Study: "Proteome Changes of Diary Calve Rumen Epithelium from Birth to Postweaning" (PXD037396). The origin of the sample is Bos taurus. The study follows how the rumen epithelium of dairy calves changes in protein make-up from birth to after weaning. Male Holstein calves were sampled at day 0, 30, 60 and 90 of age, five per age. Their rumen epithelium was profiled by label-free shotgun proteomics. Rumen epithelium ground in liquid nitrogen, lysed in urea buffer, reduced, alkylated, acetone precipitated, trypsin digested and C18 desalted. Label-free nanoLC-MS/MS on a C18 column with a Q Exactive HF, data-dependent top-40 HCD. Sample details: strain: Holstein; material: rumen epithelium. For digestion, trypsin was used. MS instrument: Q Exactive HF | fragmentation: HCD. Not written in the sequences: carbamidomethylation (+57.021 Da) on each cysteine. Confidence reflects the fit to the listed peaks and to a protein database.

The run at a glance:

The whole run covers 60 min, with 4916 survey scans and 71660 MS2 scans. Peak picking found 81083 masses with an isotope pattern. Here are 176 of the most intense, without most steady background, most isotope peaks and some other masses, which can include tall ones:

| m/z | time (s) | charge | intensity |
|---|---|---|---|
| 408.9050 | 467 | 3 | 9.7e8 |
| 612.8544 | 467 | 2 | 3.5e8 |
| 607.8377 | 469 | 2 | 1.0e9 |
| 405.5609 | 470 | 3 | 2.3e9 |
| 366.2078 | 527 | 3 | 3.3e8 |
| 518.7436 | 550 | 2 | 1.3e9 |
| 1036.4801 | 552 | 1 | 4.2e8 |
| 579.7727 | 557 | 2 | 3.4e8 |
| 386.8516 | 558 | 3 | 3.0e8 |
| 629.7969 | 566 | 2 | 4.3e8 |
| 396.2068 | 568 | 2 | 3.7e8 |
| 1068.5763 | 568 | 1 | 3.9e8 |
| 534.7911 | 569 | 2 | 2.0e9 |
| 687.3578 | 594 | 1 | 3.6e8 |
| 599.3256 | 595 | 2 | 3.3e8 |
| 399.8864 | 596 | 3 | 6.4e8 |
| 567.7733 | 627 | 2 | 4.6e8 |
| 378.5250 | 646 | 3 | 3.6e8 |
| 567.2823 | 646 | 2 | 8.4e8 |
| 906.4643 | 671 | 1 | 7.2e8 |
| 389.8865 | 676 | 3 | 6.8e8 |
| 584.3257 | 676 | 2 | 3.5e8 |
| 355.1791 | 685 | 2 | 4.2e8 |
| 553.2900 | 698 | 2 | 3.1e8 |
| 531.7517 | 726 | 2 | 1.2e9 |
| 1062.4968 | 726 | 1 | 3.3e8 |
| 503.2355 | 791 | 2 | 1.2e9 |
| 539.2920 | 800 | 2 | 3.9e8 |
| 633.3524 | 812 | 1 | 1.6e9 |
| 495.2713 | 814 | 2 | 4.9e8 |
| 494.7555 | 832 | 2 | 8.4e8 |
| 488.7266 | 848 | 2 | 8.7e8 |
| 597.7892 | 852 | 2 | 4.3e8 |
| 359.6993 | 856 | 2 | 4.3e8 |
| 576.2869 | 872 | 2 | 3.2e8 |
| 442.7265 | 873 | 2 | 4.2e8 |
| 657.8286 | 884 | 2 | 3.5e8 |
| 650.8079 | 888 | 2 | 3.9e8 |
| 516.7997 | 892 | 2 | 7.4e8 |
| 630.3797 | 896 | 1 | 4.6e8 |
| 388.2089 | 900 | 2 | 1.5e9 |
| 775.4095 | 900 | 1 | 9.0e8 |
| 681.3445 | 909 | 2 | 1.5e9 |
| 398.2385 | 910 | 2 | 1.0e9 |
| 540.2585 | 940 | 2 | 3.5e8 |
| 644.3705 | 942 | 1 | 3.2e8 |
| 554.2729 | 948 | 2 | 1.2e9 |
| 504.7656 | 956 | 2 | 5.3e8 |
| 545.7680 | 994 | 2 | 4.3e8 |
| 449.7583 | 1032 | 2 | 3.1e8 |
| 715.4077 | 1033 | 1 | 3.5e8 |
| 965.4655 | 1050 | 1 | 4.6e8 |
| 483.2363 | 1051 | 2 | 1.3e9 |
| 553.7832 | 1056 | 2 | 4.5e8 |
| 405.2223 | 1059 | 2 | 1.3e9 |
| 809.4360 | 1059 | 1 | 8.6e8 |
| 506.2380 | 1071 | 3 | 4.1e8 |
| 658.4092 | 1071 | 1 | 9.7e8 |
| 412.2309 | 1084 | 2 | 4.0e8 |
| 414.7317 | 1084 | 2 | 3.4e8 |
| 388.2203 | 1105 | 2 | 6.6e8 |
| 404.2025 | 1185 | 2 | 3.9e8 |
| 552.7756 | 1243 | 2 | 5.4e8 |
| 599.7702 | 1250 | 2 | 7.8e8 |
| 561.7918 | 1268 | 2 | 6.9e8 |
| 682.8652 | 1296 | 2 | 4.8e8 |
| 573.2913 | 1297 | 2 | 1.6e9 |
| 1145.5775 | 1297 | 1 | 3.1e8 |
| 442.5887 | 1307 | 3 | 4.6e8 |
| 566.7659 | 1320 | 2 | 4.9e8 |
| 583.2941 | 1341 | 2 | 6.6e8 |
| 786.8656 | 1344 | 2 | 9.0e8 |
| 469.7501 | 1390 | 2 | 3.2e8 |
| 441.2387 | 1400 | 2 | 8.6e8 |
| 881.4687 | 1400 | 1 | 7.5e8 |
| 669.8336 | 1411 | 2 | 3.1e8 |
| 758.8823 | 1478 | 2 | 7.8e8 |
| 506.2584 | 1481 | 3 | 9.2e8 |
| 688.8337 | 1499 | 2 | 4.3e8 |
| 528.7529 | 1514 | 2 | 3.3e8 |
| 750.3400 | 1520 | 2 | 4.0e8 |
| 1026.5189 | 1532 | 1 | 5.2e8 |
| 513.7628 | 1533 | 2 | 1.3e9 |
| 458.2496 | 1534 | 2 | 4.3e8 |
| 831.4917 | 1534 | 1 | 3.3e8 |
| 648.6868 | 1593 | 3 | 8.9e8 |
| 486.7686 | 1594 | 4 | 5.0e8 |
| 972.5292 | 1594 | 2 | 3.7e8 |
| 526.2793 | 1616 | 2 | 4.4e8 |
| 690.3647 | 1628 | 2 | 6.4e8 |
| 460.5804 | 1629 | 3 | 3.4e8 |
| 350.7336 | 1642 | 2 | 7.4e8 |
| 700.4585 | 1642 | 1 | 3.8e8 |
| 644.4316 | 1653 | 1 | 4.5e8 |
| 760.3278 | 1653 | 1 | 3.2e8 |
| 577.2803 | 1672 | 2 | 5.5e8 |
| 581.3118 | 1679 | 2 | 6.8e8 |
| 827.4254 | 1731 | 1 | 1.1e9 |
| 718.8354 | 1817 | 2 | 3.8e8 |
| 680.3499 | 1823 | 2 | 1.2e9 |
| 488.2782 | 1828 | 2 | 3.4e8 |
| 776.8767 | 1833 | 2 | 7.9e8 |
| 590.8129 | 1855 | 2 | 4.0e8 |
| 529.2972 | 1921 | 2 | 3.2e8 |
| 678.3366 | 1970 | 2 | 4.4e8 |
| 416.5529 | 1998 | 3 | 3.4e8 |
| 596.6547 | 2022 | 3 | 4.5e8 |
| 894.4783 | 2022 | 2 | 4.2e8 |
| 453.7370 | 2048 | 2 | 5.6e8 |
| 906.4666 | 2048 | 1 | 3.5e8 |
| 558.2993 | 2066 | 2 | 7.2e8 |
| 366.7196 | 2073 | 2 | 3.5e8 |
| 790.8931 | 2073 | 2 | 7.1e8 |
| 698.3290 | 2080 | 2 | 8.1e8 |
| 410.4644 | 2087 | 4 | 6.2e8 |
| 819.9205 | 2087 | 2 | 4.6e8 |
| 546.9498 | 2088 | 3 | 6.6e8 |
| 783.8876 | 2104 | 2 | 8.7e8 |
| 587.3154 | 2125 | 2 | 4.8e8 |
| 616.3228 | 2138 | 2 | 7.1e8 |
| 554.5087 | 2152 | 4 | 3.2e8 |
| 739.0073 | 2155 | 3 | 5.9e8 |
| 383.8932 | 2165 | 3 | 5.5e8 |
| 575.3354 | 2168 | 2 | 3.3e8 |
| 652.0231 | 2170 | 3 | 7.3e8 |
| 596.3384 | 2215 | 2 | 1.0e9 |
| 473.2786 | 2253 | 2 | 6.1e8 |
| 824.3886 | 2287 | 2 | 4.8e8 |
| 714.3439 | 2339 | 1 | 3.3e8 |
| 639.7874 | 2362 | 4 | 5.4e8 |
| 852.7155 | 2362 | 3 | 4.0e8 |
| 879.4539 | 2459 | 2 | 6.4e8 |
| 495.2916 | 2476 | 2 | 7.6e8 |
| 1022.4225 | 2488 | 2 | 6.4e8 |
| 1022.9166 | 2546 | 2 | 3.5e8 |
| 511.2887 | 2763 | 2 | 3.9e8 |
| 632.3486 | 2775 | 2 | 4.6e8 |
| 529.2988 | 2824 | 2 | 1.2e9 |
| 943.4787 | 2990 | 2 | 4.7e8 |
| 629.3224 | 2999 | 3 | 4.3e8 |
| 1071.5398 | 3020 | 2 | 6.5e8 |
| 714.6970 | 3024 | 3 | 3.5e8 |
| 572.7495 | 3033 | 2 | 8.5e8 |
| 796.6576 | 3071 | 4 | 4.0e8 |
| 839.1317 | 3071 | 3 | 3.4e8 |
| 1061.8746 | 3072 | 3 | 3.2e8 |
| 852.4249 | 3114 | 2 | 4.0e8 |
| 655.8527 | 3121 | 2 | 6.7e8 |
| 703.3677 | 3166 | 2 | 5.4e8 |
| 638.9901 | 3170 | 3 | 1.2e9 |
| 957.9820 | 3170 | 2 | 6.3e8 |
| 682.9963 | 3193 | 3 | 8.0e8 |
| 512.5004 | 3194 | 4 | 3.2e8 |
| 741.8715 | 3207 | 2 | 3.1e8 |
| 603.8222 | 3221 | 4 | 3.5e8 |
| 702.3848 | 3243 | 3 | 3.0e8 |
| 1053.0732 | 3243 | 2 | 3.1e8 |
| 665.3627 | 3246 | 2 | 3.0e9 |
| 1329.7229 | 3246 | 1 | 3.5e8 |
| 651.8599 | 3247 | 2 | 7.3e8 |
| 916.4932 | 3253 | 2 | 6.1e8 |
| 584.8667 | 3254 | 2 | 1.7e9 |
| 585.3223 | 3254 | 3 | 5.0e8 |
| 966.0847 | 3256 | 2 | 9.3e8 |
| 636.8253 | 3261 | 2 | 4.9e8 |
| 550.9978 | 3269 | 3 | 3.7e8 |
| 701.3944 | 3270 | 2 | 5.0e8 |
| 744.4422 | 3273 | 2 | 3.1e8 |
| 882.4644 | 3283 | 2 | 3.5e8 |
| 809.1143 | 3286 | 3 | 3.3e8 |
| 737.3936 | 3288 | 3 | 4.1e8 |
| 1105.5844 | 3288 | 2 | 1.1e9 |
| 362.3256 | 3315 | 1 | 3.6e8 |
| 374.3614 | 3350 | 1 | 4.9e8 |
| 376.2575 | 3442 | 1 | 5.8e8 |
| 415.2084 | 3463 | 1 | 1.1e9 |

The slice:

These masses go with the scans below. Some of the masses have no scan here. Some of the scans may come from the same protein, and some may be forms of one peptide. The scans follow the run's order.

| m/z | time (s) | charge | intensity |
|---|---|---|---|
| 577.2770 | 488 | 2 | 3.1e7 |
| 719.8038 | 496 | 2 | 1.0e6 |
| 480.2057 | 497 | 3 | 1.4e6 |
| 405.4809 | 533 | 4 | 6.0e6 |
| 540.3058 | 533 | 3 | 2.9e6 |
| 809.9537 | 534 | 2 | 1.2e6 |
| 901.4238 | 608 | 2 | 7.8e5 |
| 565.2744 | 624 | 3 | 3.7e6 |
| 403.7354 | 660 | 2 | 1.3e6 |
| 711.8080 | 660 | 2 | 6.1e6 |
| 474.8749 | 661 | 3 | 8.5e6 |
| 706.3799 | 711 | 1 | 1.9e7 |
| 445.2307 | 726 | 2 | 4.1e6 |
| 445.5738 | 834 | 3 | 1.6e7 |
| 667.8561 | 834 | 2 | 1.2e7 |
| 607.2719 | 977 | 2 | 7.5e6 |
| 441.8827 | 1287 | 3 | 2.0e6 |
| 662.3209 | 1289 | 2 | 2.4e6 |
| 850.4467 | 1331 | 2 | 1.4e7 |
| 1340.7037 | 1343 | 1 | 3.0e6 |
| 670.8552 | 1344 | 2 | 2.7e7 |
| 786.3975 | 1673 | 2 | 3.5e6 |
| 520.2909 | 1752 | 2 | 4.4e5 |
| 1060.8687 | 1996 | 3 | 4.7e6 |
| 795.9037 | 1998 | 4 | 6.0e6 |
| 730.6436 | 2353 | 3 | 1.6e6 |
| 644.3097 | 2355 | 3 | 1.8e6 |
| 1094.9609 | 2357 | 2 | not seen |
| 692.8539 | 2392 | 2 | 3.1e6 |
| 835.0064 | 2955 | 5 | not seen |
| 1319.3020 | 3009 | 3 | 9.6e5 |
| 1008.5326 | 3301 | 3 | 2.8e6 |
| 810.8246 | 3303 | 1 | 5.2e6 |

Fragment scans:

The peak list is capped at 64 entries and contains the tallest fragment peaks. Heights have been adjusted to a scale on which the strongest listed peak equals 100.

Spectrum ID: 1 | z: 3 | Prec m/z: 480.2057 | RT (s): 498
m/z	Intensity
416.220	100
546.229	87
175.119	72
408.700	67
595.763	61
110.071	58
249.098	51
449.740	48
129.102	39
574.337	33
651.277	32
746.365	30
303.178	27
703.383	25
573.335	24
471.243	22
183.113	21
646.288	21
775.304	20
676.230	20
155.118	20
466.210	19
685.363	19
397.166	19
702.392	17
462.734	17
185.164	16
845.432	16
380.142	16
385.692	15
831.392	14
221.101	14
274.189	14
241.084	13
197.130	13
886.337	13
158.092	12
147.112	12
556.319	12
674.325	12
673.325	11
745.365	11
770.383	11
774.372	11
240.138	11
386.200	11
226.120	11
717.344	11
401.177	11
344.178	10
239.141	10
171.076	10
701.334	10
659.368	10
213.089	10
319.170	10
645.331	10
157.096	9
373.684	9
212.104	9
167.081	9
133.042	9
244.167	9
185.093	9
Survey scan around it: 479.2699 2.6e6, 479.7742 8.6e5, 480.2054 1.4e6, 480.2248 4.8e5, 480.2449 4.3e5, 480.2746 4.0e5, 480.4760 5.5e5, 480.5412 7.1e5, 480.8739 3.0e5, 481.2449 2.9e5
Peak annotations: 133.04 [imm(C(cam))], 158.09 [y1-17], 175.12 [y1], 185.09 [b2-64], 319.17 [y3], 344.18 [y6^2], 401.18 [int. DER], 408.70 [y7^2], 416.22 [y4], 466.21 [y8^2], 546.23 [y9^2], 595.76 [y10^2], 646.29 [y11^2]
Top hit: M(+15.99)TVCDERDPSGR, 0.99

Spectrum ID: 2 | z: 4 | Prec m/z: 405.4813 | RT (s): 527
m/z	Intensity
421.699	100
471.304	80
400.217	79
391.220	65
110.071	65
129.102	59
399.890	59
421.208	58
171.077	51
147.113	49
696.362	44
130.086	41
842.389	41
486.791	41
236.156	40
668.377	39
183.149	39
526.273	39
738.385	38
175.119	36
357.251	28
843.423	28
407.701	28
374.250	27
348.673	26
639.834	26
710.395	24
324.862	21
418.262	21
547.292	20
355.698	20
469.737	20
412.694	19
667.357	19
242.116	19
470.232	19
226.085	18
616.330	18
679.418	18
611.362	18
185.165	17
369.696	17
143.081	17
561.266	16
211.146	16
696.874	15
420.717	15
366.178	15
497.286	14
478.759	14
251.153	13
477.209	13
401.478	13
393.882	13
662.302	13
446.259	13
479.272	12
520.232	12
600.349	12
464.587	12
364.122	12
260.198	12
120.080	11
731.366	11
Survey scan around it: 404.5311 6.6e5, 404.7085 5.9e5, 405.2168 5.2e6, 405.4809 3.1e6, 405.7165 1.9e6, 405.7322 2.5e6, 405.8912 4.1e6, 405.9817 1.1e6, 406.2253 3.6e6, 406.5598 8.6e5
Peak annotations: 110.07 [imm(H)], 175.12 [y1], 211.15 [b2-17], 236.16 [y4^2], 355.70 [y6-18^2], 366.18 [int. HLD], 374.25 [y3], 446.26 [b8^2], 464.59 [y12^3], 471.30 [y4], 478.76 [y8^2], 547.29 [y9^2], 600.35 [y5], 639.83 [y11^2], 696.36 [y12^2], 710.40 [y6-18], 843.42 [y7]
Top hit: KVLGQHLDQEPAKR, 0.99

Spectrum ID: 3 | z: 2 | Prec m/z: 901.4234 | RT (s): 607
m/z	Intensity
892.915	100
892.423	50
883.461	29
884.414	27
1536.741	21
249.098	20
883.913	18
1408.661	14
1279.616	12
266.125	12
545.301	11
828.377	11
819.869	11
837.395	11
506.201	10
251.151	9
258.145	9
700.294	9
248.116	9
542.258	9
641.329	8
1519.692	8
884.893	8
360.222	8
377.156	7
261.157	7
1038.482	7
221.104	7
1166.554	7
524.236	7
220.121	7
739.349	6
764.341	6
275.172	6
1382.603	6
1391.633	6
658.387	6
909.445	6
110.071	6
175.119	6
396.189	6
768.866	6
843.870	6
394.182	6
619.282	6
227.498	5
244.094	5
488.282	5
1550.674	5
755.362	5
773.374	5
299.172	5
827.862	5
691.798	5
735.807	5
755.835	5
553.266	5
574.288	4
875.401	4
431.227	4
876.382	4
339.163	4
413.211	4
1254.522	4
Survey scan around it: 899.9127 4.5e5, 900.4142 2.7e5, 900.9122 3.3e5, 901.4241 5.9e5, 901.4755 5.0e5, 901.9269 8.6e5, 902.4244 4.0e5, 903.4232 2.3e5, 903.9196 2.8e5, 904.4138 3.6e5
Peak annotations: 110.07 [imm(H)], 248.12 [b2-18], 249.10 [b2-17], 258.15 [y2-17], 266.13 [b2], 275.17 [y2], 377.16 [b3-17], 394.18 [b3], 506.20 [b4-17], 619.28 [b5-17], 691.80 [b11-17^2], 755.84 [b12-17^2], 764.34 [b12^2], 768.87 [y12^2], 819.87 [b13-17^2], 828.38 [b13^2], 837.40 [y13^2], 875.40 [b7-18], 876.38 [b7-17], 892.42 [p-18^2], 892.92 [p-17^2], 909.45 [y7], 1038.48 [y8], 1166.55 [y9], 1254.52 [b10-17], 1279.62 [y10], 1382.60 [b11-17], 1391.63 [y11-17], 1408.66 [y11], 1519.69 [y12-17], 1536.74 [y12]
Top hit: QHQELQEQEVQQQK, carrying a sodium ion in place of a proton (+21.982 Da) at an undetermined site, 0.90

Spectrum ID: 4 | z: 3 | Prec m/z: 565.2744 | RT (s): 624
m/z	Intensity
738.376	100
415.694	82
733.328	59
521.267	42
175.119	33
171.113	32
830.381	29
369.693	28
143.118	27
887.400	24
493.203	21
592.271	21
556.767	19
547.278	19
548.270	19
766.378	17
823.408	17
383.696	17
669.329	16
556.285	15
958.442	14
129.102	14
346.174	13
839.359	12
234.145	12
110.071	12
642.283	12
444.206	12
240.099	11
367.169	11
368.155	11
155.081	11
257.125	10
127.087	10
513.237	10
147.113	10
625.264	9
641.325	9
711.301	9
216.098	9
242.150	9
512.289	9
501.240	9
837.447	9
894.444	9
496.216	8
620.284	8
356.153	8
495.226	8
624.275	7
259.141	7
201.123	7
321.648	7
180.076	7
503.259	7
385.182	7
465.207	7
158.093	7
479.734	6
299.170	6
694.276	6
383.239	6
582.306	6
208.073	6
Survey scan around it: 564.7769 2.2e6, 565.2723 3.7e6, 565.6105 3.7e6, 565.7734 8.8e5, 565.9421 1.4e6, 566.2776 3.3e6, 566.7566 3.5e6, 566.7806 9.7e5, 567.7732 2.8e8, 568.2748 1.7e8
Peak annotations: 110.07 [imm(H)], 129.10 [y1-18], 147.11 [y1], 240.10 [b2-17], 257.13 [b2], 367.17 [b3-18], 368.16 [b3-17], 369.69 [y6^2], 383.24 [y3], 385.18 [b3], 444.21 [int. ESQV], 493.20 [int. PEEH], 495.23 [b4-18], 496.22 [b4-17], 512.29 [y4], 513.24 [b4], 592.27 [int. PEEHV], 624.28 [b5-18], 625.26 [b5-17], 641.33 [y5], 642.28 [b5], 711.30 [b6-18], 738.38 [y6], 837.45 [y7], 839.36 [b7-18]
Top hit: QQQQESQVPEEHVK, 0.99

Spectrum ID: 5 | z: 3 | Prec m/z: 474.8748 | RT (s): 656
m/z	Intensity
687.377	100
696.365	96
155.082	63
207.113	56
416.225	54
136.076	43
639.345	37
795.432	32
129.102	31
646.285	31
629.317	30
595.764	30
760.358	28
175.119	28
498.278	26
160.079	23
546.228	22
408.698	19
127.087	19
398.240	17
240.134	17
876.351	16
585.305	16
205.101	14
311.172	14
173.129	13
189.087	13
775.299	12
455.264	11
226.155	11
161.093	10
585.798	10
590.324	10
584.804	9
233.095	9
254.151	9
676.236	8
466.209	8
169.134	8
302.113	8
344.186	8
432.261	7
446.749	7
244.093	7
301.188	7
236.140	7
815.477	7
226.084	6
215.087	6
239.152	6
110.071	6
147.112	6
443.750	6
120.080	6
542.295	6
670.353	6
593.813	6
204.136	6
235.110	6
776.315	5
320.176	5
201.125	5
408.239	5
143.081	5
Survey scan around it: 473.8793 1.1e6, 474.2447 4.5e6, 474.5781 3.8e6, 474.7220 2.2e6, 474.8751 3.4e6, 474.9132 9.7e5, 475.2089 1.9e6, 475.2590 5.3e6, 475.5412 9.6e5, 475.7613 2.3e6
Against scan 1, this peptide measures about 15.99 Da lighter. The peaks in common include that scan's y1, y4, y6^2, y7^2, y8^2, y9^2, y10^2 and y11^2.
Peak annotations: 175.12 [y1], 205.10 [a2], 215.09 [b2-18], 233.10 [b2], 344.19 [y6^2], 408.70 [y7^2], 416.23 [y4], 466.21 [y8^2], 546.23 [y9^2], 595.76 [y10^2], 646.29 [y11^2]
Top hit: MTVCDERDPSGR, 0.99

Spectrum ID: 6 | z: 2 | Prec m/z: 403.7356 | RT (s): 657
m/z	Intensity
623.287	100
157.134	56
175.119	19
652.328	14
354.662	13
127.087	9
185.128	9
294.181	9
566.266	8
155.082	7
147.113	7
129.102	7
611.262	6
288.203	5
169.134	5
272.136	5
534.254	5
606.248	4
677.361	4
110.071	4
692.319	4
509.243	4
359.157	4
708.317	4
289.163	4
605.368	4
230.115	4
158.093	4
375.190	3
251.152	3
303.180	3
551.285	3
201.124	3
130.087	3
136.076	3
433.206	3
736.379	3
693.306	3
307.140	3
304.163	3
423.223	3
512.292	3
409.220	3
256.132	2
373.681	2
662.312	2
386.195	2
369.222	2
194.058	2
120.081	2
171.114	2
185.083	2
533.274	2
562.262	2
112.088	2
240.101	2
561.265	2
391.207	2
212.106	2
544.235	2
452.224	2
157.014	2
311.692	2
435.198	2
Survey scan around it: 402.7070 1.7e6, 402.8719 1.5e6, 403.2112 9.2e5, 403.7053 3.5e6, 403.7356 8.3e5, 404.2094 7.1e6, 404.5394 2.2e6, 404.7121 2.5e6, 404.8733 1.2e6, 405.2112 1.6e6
Peak annotations: none made
Top hit: unassigned

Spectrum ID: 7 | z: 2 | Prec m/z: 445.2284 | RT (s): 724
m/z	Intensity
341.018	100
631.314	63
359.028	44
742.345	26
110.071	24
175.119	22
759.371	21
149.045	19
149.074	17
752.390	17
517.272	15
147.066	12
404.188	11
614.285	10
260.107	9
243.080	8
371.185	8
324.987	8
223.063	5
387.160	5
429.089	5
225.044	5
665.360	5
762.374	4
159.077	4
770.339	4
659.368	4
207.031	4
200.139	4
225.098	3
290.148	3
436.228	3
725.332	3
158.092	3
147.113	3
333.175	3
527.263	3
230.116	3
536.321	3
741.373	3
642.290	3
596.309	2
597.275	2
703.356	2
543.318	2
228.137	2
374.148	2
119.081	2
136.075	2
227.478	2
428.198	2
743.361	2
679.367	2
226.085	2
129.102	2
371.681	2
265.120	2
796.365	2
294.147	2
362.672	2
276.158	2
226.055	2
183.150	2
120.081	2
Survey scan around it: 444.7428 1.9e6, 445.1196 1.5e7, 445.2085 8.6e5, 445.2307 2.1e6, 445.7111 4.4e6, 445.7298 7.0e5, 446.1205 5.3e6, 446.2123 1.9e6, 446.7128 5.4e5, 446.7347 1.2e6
Peak annotations: 110.07 [imm(H)], 120.08 [imm(F)], 158.09 [y1-17], 175.12 [y1], 225.10 [b2], 436.23 [p-18^2], 536.32 [y4], 614.29 [b5], 665.36 [y5], 752.39 [y6]
Top hit: HSEIFTR, 0.99

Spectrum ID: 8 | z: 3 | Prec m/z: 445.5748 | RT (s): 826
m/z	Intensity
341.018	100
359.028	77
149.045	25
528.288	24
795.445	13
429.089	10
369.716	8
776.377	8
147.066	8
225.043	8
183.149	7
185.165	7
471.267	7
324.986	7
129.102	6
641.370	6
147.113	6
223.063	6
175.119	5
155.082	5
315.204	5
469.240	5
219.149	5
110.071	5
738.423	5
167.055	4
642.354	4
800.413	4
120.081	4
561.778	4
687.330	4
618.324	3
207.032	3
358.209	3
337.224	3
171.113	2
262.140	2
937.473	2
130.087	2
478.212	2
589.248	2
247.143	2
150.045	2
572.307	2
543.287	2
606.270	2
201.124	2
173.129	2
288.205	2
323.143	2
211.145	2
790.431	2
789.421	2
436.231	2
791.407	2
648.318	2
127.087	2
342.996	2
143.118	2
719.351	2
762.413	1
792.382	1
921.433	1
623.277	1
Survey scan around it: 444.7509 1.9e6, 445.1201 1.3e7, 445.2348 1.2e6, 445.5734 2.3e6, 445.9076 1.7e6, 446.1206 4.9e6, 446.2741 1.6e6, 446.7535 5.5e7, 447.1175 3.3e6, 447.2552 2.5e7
Peak annotations: 110.07 [imm(H)], 129.10 [y1-18], 130.09 [y1-17], 147.11 [y1], 185.17 [a2], 201.12 [y2-17], 315.20 [y3], 469.24 [y8^2], 561.78 [y10^2], 572.31 [y5], 618.32 [y11^2], 687.33 [y6], 800.41 [y7], 937.47 [y8]
Top hit: VLGQHLDQEPAK, 0.90
Likely interfering peptide: VFVANPNK, charge 2, m/z 444.75; its peaks: 247.14 [b2], 358.21 [y3], 543.29 [y5], 642.35 [y6], 789.42 [y7]

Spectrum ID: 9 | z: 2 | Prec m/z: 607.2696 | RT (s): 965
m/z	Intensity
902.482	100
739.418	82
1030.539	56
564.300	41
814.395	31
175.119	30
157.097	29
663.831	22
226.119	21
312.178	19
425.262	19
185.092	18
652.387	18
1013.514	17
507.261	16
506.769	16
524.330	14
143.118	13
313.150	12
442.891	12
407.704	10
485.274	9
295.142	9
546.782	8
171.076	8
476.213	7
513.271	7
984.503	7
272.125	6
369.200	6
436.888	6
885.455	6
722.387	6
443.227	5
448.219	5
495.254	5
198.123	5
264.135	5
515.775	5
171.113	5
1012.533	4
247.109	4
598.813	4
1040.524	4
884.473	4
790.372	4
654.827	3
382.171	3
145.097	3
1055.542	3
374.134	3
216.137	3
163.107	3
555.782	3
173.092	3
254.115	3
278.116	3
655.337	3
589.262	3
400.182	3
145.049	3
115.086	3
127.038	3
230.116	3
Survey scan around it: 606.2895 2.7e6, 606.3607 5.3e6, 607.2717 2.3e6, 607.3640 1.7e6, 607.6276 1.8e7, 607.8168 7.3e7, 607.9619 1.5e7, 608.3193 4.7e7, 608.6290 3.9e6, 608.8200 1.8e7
Peak annotations: none made
Top hit: no reliable match

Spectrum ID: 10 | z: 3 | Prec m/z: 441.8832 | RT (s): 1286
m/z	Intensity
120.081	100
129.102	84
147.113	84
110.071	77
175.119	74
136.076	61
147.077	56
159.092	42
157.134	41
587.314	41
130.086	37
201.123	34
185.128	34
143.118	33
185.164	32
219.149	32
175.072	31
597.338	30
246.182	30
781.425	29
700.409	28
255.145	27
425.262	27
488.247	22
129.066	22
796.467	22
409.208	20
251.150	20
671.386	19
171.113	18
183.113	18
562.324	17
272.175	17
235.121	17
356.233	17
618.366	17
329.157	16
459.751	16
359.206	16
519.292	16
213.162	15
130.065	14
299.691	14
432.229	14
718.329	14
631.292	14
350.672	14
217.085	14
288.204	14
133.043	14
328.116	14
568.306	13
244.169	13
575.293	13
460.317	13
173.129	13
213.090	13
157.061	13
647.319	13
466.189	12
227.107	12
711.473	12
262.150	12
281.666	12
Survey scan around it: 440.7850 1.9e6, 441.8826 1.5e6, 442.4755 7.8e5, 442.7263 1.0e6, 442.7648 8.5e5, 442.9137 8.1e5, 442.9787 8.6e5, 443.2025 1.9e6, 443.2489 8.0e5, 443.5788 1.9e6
Peak annotations: 110.07 [imm(H)], 129.10 [y1-18], 130.09 [y1-17], 136.08 [imm(Y)], 147.08 [a2], 147.11 [y1], 157.06 [b2-18], 159.09 [imm(W)], 175.07 [b2], 246.18 [y2], 459.75 [y7^2], 488.25 [y8^2], 519.29 [y4], 575.29 [y10^2], 618.37 [y5], 781.43 [y6]
Top hit: SSSSGHYVSWVK, 0.99

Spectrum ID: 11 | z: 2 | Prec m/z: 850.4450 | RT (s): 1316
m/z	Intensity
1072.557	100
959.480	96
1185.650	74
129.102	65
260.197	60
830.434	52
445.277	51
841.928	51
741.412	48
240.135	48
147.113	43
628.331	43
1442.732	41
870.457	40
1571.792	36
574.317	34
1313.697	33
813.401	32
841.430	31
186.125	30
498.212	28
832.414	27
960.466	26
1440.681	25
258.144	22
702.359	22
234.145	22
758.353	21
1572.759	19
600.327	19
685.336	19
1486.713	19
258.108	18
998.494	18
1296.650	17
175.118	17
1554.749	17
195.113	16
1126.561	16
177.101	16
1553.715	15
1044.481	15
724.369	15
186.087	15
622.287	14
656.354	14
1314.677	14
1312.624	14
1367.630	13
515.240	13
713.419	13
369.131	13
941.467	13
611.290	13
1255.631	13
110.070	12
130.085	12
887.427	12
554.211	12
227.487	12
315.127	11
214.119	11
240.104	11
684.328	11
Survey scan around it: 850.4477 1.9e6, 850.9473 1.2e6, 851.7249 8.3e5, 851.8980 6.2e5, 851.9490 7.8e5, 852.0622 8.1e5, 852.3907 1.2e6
Peak annotations: 129.10 [y1-18], 130.09 [y1-17], 147.11 [y1], 186.09 [int. GQ], 240.14 [b2-18], 258.11 [int. EQ], 258.14 [b2], 260.20 [y2], 315.13 [int. QEG], 445.28 [y4], 498.21 [b4-17], 515.24 [b4], 574.32 [y5], 628.33 [b5], 713.42 [a6], 741.41 [b6], 813.40 [y7-17], 830.43 [y7], 841.43 [p-18^2], 841.93 [p-17^2], 870.46 [b7], 941.47 [y8-18], 959.48 [y8], 1072.56 [y9], 1126.56 [b9], 1185.65 [y10], 1255.63 [b10], 1312.62 [b11], 1313.70 [y11], 1440.68 [b12], 1442.73 [y12], 1554.75 [y13-17], 1571.79 [y13]
Top hit: KEEQLLEQQEGQLK, 0.99

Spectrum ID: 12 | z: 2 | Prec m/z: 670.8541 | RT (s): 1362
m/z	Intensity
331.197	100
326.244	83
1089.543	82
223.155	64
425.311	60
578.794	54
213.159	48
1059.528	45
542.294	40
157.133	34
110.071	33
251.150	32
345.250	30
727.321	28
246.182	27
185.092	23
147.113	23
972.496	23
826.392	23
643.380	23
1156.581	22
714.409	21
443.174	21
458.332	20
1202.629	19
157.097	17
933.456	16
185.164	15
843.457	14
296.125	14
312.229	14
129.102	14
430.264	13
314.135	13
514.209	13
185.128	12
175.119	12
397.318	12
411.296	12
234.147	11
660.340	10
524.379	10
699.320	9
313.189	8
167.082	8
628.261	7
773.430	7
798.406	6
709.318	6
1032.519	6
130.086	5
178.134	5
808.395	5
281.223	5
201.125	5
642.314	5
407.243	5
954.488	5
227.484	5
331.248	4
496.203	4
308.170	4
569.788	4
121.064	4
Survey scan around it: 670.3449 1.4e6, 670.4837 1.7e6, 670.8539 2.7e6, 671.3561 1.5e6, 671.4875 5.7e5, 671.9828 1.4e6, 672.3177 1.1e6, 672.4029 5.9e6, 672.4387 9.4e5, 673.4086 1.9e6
Peak annotations: 129.10 [y1-18], 130.09 [y1-17], 147.11 [y1], 157.13 [a2], 185.13 [b2], 234.15 [y2], 296.13 [int. PSE-18], 313.19 [y3-18], 314.14 [int. PSE], 331.20 [y3], 430.26 [y4], 443.17 [int. PSEE], 514.21 [int. PSEEA], 569.79 [y12-18^2], 578.79 [y12^2], 643.38 [y7], 714.41 [y8], 843.46 [y9], 954.49 [y10-18], 972.50 [y10], 1059.53 [y11], 1156.58 [y12]
Top hit: ALPSEEAGGVVPSK, 0.99

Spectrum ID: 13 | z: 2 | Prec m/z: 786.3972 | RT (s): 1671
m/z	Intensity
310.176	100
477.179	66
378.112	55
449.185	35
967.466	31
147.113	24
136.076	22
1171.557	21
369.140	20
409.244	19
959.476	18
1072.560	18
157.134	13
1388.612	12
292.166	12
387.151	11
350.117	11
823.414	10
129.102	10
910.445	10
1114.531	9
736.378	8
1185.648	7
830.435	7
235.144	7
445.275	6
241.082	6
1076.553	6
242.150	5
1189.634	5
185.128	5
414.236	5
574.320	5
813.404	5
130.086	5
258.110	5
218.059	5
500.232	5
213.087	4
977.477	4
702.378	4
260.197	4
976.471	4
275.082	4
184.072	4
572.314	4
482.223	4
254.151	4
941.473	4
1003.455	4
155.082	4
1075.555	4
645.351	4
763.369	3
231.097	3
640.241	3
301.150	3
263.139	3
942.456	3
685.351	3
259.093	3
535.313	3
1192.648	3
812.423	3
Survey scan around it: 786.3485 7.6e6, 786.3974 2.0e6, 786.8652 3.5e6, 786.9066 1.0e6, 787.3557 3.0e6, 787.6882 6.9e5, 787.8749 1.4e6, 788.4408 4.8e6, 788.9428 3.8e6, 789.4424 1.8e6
Relative to scan 11, this peptide measures about 128.10 Da lighter. Recurring here: scan 11's y1, y2, y4, y5, y7, y8, y9 and y10. Moved by the same mass: scan 11's b4 to 387.15 (b3 here), b5 to 500.23 (b4 here).
Peak annotations: 129.10 [y1-18], 130.09 [y1-17], 147.11 [y1], 231.10 [a2], 241.08 [b2-18], 259.09 [b2], 260.20 [y2], 369.14 [b3-18], 387.15 [b3], 445.28 [y4], 482.22 [b4-18], 500.23 [b4], 574.32 [y5], 685.35 [y6-17], 702.38 [y6], 812.42 [y7-18], 813.40 [y7-17], 830.44 [y7], 941.47 [y8-18], 942.46 [y8-17], 959.48 [y8], 1072.56 [y9], 1185.65 [y10]
Top hit: EEQLLEQQEGQLK, 0.99
Likely interfering peptide: AIGCGFGSSGGSSSTIK, charge 2, m/z 786.87; its peaks: 185.13 [b2], 242.15 [b3], 535.31 [y5], 736.38 [y8], 823.41 [y9], 910.45 [y10], 967.47 [y11], 1114.53 [y12], 1171.56 [y13], 1388.61 [y15]

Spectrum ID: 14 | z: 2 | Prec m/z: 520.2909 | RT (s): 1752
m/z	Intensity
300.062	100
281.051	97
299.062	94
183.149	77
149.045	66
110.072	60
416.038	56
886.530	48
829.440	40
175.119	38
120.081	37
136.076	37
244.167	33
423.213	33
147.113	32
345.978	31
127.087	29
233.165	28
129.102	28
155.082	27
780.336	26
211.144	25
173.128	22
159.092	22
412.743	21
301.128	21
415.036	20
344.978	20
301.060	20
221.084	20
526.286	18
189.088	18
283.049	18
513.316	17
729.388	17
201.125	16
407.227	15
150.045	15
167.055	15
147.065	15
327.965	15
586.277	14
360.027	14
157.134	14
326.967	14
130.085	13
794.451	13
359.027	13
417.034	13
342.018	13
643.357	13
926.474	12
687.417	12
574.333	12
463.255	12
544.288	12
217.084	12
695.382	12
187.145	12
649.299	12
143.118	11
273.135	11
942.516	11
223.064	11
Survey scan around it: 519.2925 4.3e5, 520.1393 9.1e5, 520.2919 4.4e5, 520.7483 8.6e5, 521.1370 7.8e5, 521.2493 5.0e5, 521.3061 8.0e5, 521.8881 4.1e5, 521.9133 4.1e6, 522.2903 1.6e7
Peak annotations: 110.07 [imm(H)], 129.10 [y1-18], 130.09 [y1-17], 136.08 [imm(Y)], 147.11 [y1], 159.09 [imm(W)], 183.15 [a2], 211.14 [b2], 244.17 [y2], 407.23 [y3], 423.21 [int. WVH], 463.26 [y7-17^2], 544.29 [y4], 586.28 [int. WVHY], 643.36 [y5], 829.44 [y6], 942.52 [y7]
Top hit: PLWVHYPK, 0.99

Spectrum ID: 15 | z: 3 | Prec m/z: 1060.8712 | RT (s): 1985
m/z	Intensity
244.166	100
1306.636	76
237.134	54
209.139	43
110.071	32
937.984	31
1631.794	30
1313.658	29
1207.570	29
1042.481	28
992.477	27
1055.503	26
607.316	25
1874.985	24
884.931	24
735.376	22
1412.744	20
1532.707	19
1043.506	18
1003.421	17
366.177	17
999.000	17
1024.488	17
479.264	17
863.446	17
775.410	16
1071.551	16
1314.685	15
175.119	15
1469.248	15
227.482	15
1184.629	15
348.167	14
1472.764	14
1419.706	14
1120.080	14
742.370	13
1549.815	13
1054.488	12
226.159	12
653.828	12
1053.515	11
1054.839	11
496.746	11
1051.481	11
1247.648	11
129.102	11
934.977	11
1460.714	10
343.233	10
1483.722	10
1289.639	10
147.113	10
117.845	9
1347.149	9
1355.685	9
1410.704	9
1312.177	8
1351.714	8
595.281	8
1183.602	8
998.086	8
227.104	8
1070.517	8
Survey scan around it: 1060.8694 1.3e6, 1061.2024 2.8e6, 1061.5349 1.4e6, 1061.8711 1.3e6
Peak annotations: 110.07 [imm(H)], 129.10 [y1-18], 147.11 [y1], 209.14 [a2], 227.10 [int. PE], 237.13 [b2], 244.17 [y2], 343.23 [y3], 348.17 [b3-18], 366.18 [b3], 479.26 [b4], 496.75 [b8^2], 595.28 [b10-18^2], 607.32 [b5], 653.83 [b11^2], 735.38 [b6], 775.41 [y13^2], 863.45 [b7], 884.93 [b15^2], 937.98 [y16^2], 992.48 [b8], 999.00 [b17^2], 1053.52 [y9-18], 1071.55 [y9], 1183.60 [b20^2], 1184.63 [y10], 1207.57 [b10], 1306.64 [b11], 1313.66 [y11], 1347.15 [b23-17^2], 1410.70 [b24-18^2], 1412.74 [y12], 1419.71 [b24^2], 1460.71 [b25-17^2], 1469.25 [b25^2], 1472.76 [y25^2], 1532.71 [b13], 1549.82 [y13], 1631.79 [b14], 1874.99 [y16]
Top hit: HVELQQQESQVPEVHVELQQQESQVPK, 0.99

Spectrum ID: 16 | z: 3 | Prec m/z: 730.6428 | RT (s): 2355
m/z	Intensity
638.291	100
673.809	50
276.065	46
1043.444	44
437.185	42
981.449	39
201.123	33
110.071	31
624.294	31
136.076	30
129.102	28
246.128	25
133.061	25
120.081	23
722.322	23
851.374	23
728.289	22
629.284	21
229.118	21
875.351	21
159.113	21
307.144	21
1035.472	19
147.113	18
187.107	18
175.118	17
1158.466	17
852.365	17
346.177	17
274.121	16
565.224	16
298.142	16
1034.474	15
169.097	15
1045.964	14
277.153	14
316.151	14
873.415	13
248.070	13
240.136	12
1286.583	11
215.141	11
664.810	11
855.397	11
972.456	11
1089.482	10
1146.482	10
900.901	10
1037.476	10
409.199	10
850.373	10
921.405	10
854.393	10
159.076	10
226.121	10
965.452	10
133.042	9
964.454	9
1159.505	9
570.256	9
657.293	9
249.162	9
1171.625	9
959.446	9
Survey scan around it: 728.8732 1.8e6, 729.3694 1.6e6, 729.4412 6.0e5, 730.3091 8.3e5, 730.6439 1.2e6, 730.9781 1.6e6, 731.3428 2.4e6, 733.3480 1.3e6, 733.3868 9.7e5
Peak annotations: 120.08 [imm(F)], 129.10 [y1-18], 133.04 [imm(C(cam))], 136.08 [imm(Y)], 147.11 [y1], 248.07 [a2], 276.07 [b2], 307.14 [y2], 565.22 [y4], 570.26 [int. YYKD], 722.32 [b12-18^2], 728.29 [y5], 850.37 [y13^2], 875.35 [y6], 900.90 [y14^2], 1043.44 [y8], 1146.48 [b9], 1158.47 [y9], 1286.58 [y10]
Top hit: DCLTSYYKDPAFYEECK as its M+1 isotope, 0.99

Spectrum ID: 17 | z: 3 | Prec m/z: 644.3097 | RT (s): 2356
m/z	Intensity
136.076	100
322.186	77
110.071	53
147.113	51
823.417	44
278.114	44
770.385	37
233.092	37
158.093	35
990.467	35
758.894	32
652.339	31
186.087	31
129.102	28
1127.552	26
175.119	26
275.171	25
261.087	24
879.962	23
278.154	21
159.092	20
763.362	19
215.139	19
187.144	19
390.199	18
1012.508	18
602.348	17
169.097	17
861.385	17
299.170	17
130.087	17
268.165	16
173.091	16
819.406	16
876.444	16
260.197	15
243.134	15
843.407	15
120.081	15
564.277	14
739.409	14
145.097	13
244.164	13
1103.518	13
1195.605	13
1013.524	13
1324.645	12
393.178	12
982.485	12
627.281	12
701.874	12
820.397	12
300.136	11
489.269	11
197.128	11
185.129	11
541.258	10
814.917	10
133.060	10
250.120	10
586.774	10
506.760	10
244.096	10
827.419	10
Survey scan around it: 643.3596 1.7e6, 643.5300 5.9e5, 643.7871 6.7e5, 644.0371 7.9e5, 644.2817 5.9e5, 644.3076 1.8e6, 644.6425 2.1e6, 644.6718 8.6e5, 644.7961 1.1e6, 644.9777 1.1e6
Peak annotations: 110.07 [imm(H)], 129.10 [y1-18], 130.09 [y1-17], 136.08 [imm(Y)], 147.11 [y1], 250.12 [a2], 260.20 [y2], 261.09 [b2-17], 278.11 [b2], 300.14 [int. PAM], 564.28 [y9^2], 763.36 [y6], 770.39 [y13^2], 827.42 [y14^2], 876.44 [y7], 1127.55 [y9]
Top hit: YNNPAMLHNIDQEMLK, 0.90

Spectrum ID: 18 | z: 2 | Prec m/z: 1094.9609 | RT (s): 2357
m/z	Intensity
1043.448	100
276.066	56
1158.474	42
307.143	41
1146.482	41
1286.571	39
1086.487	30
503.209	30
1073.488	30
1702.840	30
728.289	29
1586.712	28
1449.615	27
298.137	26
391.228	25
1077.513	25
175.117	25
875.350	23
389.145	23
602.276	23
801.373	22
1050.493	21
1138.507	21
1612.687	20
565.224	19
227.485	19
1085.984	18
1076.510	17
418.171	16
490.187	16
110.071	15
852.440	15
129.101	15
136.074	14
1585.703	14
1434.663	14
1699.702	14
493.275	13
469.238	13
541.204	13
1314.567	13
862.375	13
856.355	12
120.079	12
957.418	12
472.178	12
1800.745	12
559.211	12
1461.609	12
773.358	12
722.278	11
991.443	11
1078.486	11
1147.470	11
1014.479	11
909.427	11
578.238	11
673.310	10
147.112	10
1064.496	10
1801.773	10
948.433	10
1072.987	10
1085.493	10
Peak annotations: 120.08 [imm(F)], 129.10 [y1-18], 136.07 [imm(Y)], 147.11 [y1], 276.07 [b2], 307.14 [y2], 389.15 [b3], 418.17 [y3-18], 472.18 [b4-18], 490.19 [b4], 559.21 [b5-18], 565.22 [y4], 722.28 [b6-18], 728.29 [y5], 875.35 [y6], 948.43 [y15-18^2], 957.42 [y15^2], 1043.45 [y8], 1146.48 [b9], 1158.47 [y9], 1286.57 [y10], 1314.57 [b11], 1449.62 [y11], 1461.61 [b12], 1612.69 [y12], 1699.70 [y13], 1800.75 [y14]
Top hit: DCLTSYYKDPAFYEECK, 0.99

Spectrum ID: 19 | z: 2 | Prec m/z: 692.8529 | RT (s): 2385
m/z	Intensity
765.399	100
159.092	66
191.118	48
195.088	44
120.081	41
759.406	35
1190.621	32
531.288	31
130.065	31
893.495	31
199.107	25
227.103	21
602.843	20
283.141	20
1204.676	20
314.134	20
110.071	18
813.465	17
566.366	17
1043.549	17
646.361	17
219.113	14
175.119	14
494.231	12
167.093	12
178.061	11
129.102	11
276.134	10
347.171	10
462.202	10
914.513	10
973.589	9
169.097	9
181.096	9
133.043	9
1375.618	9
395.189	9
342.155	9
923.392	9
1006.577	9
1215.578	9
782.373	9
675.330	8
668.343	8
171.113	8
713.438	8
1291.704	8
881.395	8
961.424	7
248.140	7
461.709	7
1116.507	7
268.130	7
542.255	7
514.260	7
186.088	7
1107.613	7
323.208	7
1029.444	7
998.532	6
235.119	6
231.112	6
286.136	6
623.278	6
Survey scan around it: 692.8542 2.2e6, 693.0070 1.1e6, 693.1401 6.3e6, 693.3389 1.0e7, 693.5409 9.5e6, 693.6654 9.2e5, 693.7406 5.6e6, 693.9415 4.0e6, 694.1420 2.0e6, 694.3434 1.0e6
Peak annotations: 110.07 [imm(H)], 120.08 [imm(F)], 159.09 [imm(W)], 167.09 [a2], 175.12 [y1], 195.09 [b2], 342.16 [b3], 813.47 [y6], 914.51 [y7], 1043.55 [y8], 1190.62 [y9]
Top hit: GHFETPIWIER, 0.99

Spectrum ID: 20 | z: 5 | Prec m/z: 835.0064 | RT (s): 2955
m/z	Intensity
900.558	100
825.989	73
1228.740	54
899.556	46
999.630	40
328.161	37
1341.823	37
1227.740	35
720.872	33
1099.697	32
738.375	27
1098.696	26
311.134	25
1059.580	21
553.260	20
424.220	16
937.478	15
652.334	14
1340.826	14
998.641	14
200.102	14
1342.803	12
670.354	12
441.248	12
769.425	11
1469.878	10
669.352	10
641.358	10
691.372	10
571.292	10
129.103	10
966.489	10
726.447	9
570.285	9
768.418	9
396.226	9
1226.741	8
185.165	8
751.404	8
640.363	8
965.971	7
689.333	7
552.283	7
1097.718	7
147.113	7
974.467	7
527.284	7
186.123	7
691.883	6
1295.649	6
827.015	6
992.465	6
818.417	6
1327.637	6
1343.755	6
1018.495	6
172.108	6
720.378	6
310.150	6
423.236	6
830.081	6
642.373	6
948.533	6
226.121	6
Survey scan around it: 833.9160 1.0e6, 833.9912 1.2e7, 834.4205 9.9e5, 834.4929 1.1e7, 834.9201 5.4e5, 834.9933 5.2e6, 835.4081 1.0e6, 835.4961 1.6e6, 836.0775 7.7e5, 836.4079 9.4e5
Peak annotations: 129.10 [y1-18], 147.11 [y1], 818.42 [y6-17], 948.53 [y7], 1059.58 [y8-18]
Top hit: NTVHDQEHIMEHLEGVINKPEAEMSPQELQLHYFK, 0.30; something else, 0.70
Likely interfering peptide: QAQIEVVPSASALIIK, charge 2, m/z 833.99; its peaks: 200.10 [b2], 328.16 [b3], 441.25 [b4], 570.29 [b5], 669.35 [b6], 899.56 [y9], 1226.74 [y12]

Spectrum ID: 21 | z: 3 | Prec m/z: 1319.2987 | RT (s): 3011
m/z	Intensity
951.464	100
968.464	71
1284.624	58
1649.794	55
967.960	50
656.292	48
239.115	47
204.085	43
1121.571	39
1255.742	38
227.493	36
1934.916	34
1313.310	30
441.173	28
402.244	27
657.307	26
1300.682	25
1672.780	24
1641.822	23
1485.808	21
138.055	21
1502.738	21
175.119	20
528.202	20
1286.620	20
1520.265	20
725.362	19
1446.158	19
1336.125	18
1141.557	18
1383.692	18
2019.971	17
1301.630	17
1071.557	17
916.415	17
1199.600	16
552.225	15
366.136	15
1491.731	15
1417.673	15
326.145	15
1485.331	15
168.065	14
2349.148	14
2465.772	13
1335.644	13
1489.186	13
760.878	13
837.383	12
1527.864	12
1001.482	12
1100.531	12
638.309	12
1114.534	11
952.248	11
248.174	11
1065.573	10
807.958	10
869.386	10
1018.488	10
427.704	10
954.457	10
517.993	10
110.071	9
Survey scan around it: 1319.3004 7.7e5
Peak annotations: 110.07 [imm(H)], 175.12 [y1], 239.12 [b2], 326.15 [b3], 402.24 [y3], 427.70 [y7^2], 441.17 [b4], 528.20 [b5], 552.23 [int. PGMEH], 656.29 [b6], 725.36 [y6], 760.88 [y13^2], 837.38 [y7-17], 916.42 [b8], 951.46 [y8], 967.96 [y17^2], 968.46 [y17^2 M+1], 1001.48 [b19-18^2], 1121.57 [y10], 1141.56 [y20^2], 1284.62 [y11], 1335.64 [b25^2], 1383.69 [y12], 1502.74 [y13-18], 1649.79 [y14], 1672.78 [b16], 1934.92 [y17], 2019.97 [b19]
Top hit: THSDSKPYGPTSVSLDFSLPGMEHVYGIPEHADNLR as its M+2 isotope, 0.99

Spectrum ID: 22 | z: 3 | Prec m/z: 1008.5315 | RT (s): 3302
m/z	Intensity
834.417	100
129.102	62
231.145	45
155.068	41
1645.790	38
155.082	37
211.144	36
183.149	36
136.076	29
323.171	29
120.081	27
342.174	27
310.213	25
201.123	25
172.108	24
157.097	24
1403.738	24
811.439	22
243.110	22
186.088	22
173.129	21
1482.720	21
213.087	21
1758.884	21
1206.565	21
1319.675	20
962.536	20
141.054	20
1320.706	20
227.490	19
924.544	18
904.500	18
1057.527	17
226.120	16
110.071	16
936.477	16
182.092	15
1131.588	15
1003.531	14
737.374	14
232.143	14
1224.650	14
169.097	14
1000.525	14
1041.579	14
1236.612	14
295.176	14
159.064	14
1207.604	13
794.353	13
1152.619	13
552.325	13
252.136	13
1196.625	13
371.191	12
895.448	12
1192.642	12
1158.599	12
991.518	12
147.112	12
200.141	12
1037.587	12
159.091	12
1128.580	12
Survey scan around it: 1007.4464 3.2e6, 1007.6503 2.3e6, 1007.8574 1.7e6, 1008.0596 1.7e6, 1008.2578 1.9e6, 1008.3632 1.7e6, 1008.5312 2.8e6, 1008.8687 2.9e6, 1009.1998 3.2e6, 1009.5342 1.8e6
Peak annotations: 120.08 [imm(F)], 129.10 [a2], 136.08 [imm(Y)], 147.11 [y1], 157.10 [b2], 243.11 [int. GGQ], 310.21 [int. PLV], 323.17 [int. PPQ], 342.17 [b4], 371.19 [int. LEQ], 552.33 [b6], 737.37 [y6], 834.42 [y7], 936.48 [y15^2], 1057.53 [y17-17^2], 1152.62 [b11], 1192.64 [b21^2], 1206.57 [y10], 1236.61 [y20^2], 1319.68 [y11], 1482.72 [y12], 1645.79 [y13], 1758.88 [y14]
Top hit: VGGQPLVLEQMLIYYLDEKPPQFSMK, 0.99

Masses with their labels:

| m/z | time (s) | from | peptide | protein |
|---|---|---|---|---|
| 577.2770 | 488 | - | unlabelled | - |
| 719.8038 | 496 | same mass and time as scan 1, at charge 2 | M(+15.99)TVCDERDPSGR | TACSTD2 |
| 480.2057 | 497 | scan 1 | M(+15.99)TVCDERDPSGR | TACSTD2 |
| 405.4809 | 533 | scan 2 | KVLGQHLDQEPAKR | IVL |
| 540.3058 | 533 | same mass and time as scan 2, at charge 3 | KVLGQHLDQEPAKR | IVL |
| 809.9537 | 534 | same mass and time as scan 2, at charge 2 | KVLGQHLDQEPAKR | IVL |
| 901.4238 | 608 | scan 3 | QHQELQEQEVQQQK plus a sodium ion in place of a proton (+21.982 Da), site not determined | IVL |
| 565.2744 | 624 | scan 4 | QQQQESQVPEEHVK | IVL |
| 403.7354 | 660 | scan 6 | unlabelled | - |
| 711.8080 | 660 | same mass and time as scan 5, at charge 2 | MTVCDERDPSGR | TACSTD2 |
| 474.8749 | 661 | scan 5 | MTVCDERDPSGR | TACSTD2 |
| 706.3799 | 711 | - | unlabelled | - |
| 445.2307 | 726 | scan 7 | HSEIFTR | COPS3 |
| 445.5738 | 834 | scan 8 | VLGQHLDQEPAK | IVL |
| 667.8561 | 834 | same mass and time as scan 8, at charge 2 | VLGQHLDQEPAK | IVL |
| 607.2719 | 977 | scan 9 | unlabelled | - |
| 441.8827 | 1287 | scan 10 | SSSSGHYVSWVK | USP14 |
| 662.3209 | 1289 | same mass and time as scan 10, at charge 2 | SSSSGHYVSWVK | USP14 |
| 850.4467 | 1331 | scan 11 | KEEQLLEQQEGQLK | IVL |
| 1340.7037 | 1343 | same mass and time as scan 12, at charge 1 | ALPSEEAGGVVPSK | IVL |
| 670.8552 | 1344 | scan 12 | ALPSEEAGGVVPSK | IVL |
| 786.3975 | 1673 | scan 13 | EEQLLEQQEGQLK | IVL |
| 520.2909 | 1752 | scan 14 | PLWVHYPK | GANAB |
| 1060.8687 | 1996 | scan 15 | HVELQQQESQVPEVHVELQQQESQVPK | a variant or close relative of IVL |
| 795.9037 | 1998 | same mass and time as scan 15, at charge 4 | HVELQQQESQVPEVHVELQQQESQVPK | a variant or close relative of IVL |
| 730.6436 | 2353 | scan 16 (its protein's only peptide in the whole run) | DCLTSYYKDPAFYEECK as its M+1 isotope | CMC1 (rests on one peptide) |
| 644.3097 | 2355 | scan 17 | YNNPAMLHNIDQEMLK | COPS3 |
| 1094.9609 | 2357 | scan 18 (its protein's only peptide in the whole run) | DCLTSYYKDPAFYEECK | CMC1 (rests on one peptide) |
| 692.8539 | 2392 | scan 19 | GHFETPIWIER | GANAB |
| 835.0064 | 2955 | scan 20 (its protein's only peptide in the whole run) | NTVHDQEHIMEHLEGVINKPEAEMSPQELQLHYFK (only a guess) | MCFD2, if the peptide is right (rests on one peptide) |
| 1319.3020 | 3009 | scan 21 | THSDSKPYGPTSVSLDFSLPGMEHVYGIPEHADNLR as its M+2 isotope | GANAB |
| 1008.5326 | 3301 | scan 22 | VGGQPLVLEQMLIYYLDEKPPQFSMK | TACSTD2 |
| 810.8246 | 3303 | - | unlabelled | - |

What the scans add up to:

- Scans 1, 5 and 22: 2 peptides of Tumor-associated calcium signal transducer 2 (TACSTD2, F1MSN2). These scans cover residues 37-48 and 242-267 of its 319 residues.
- Scans 2, 3, 4, 8, 11, 12, 13 and 15: 8 peptides of IVL protein (IVL, A6QNU2) or of its close relatives.
- Scans 7 and 17: 2 peptides of COP9 signalosome complex subunit 3 (COPS3, A6H7B5). These scans cover residues 282-288 and 367-382 of its 423 residues.
- Scans 14, 19 and 21: 3 peptides of Neutral alpha-glucosidase AB (GANAB, F1N6Y1). These scans cover residues 254-289, 750-757 and 903-913 of its 966 residues.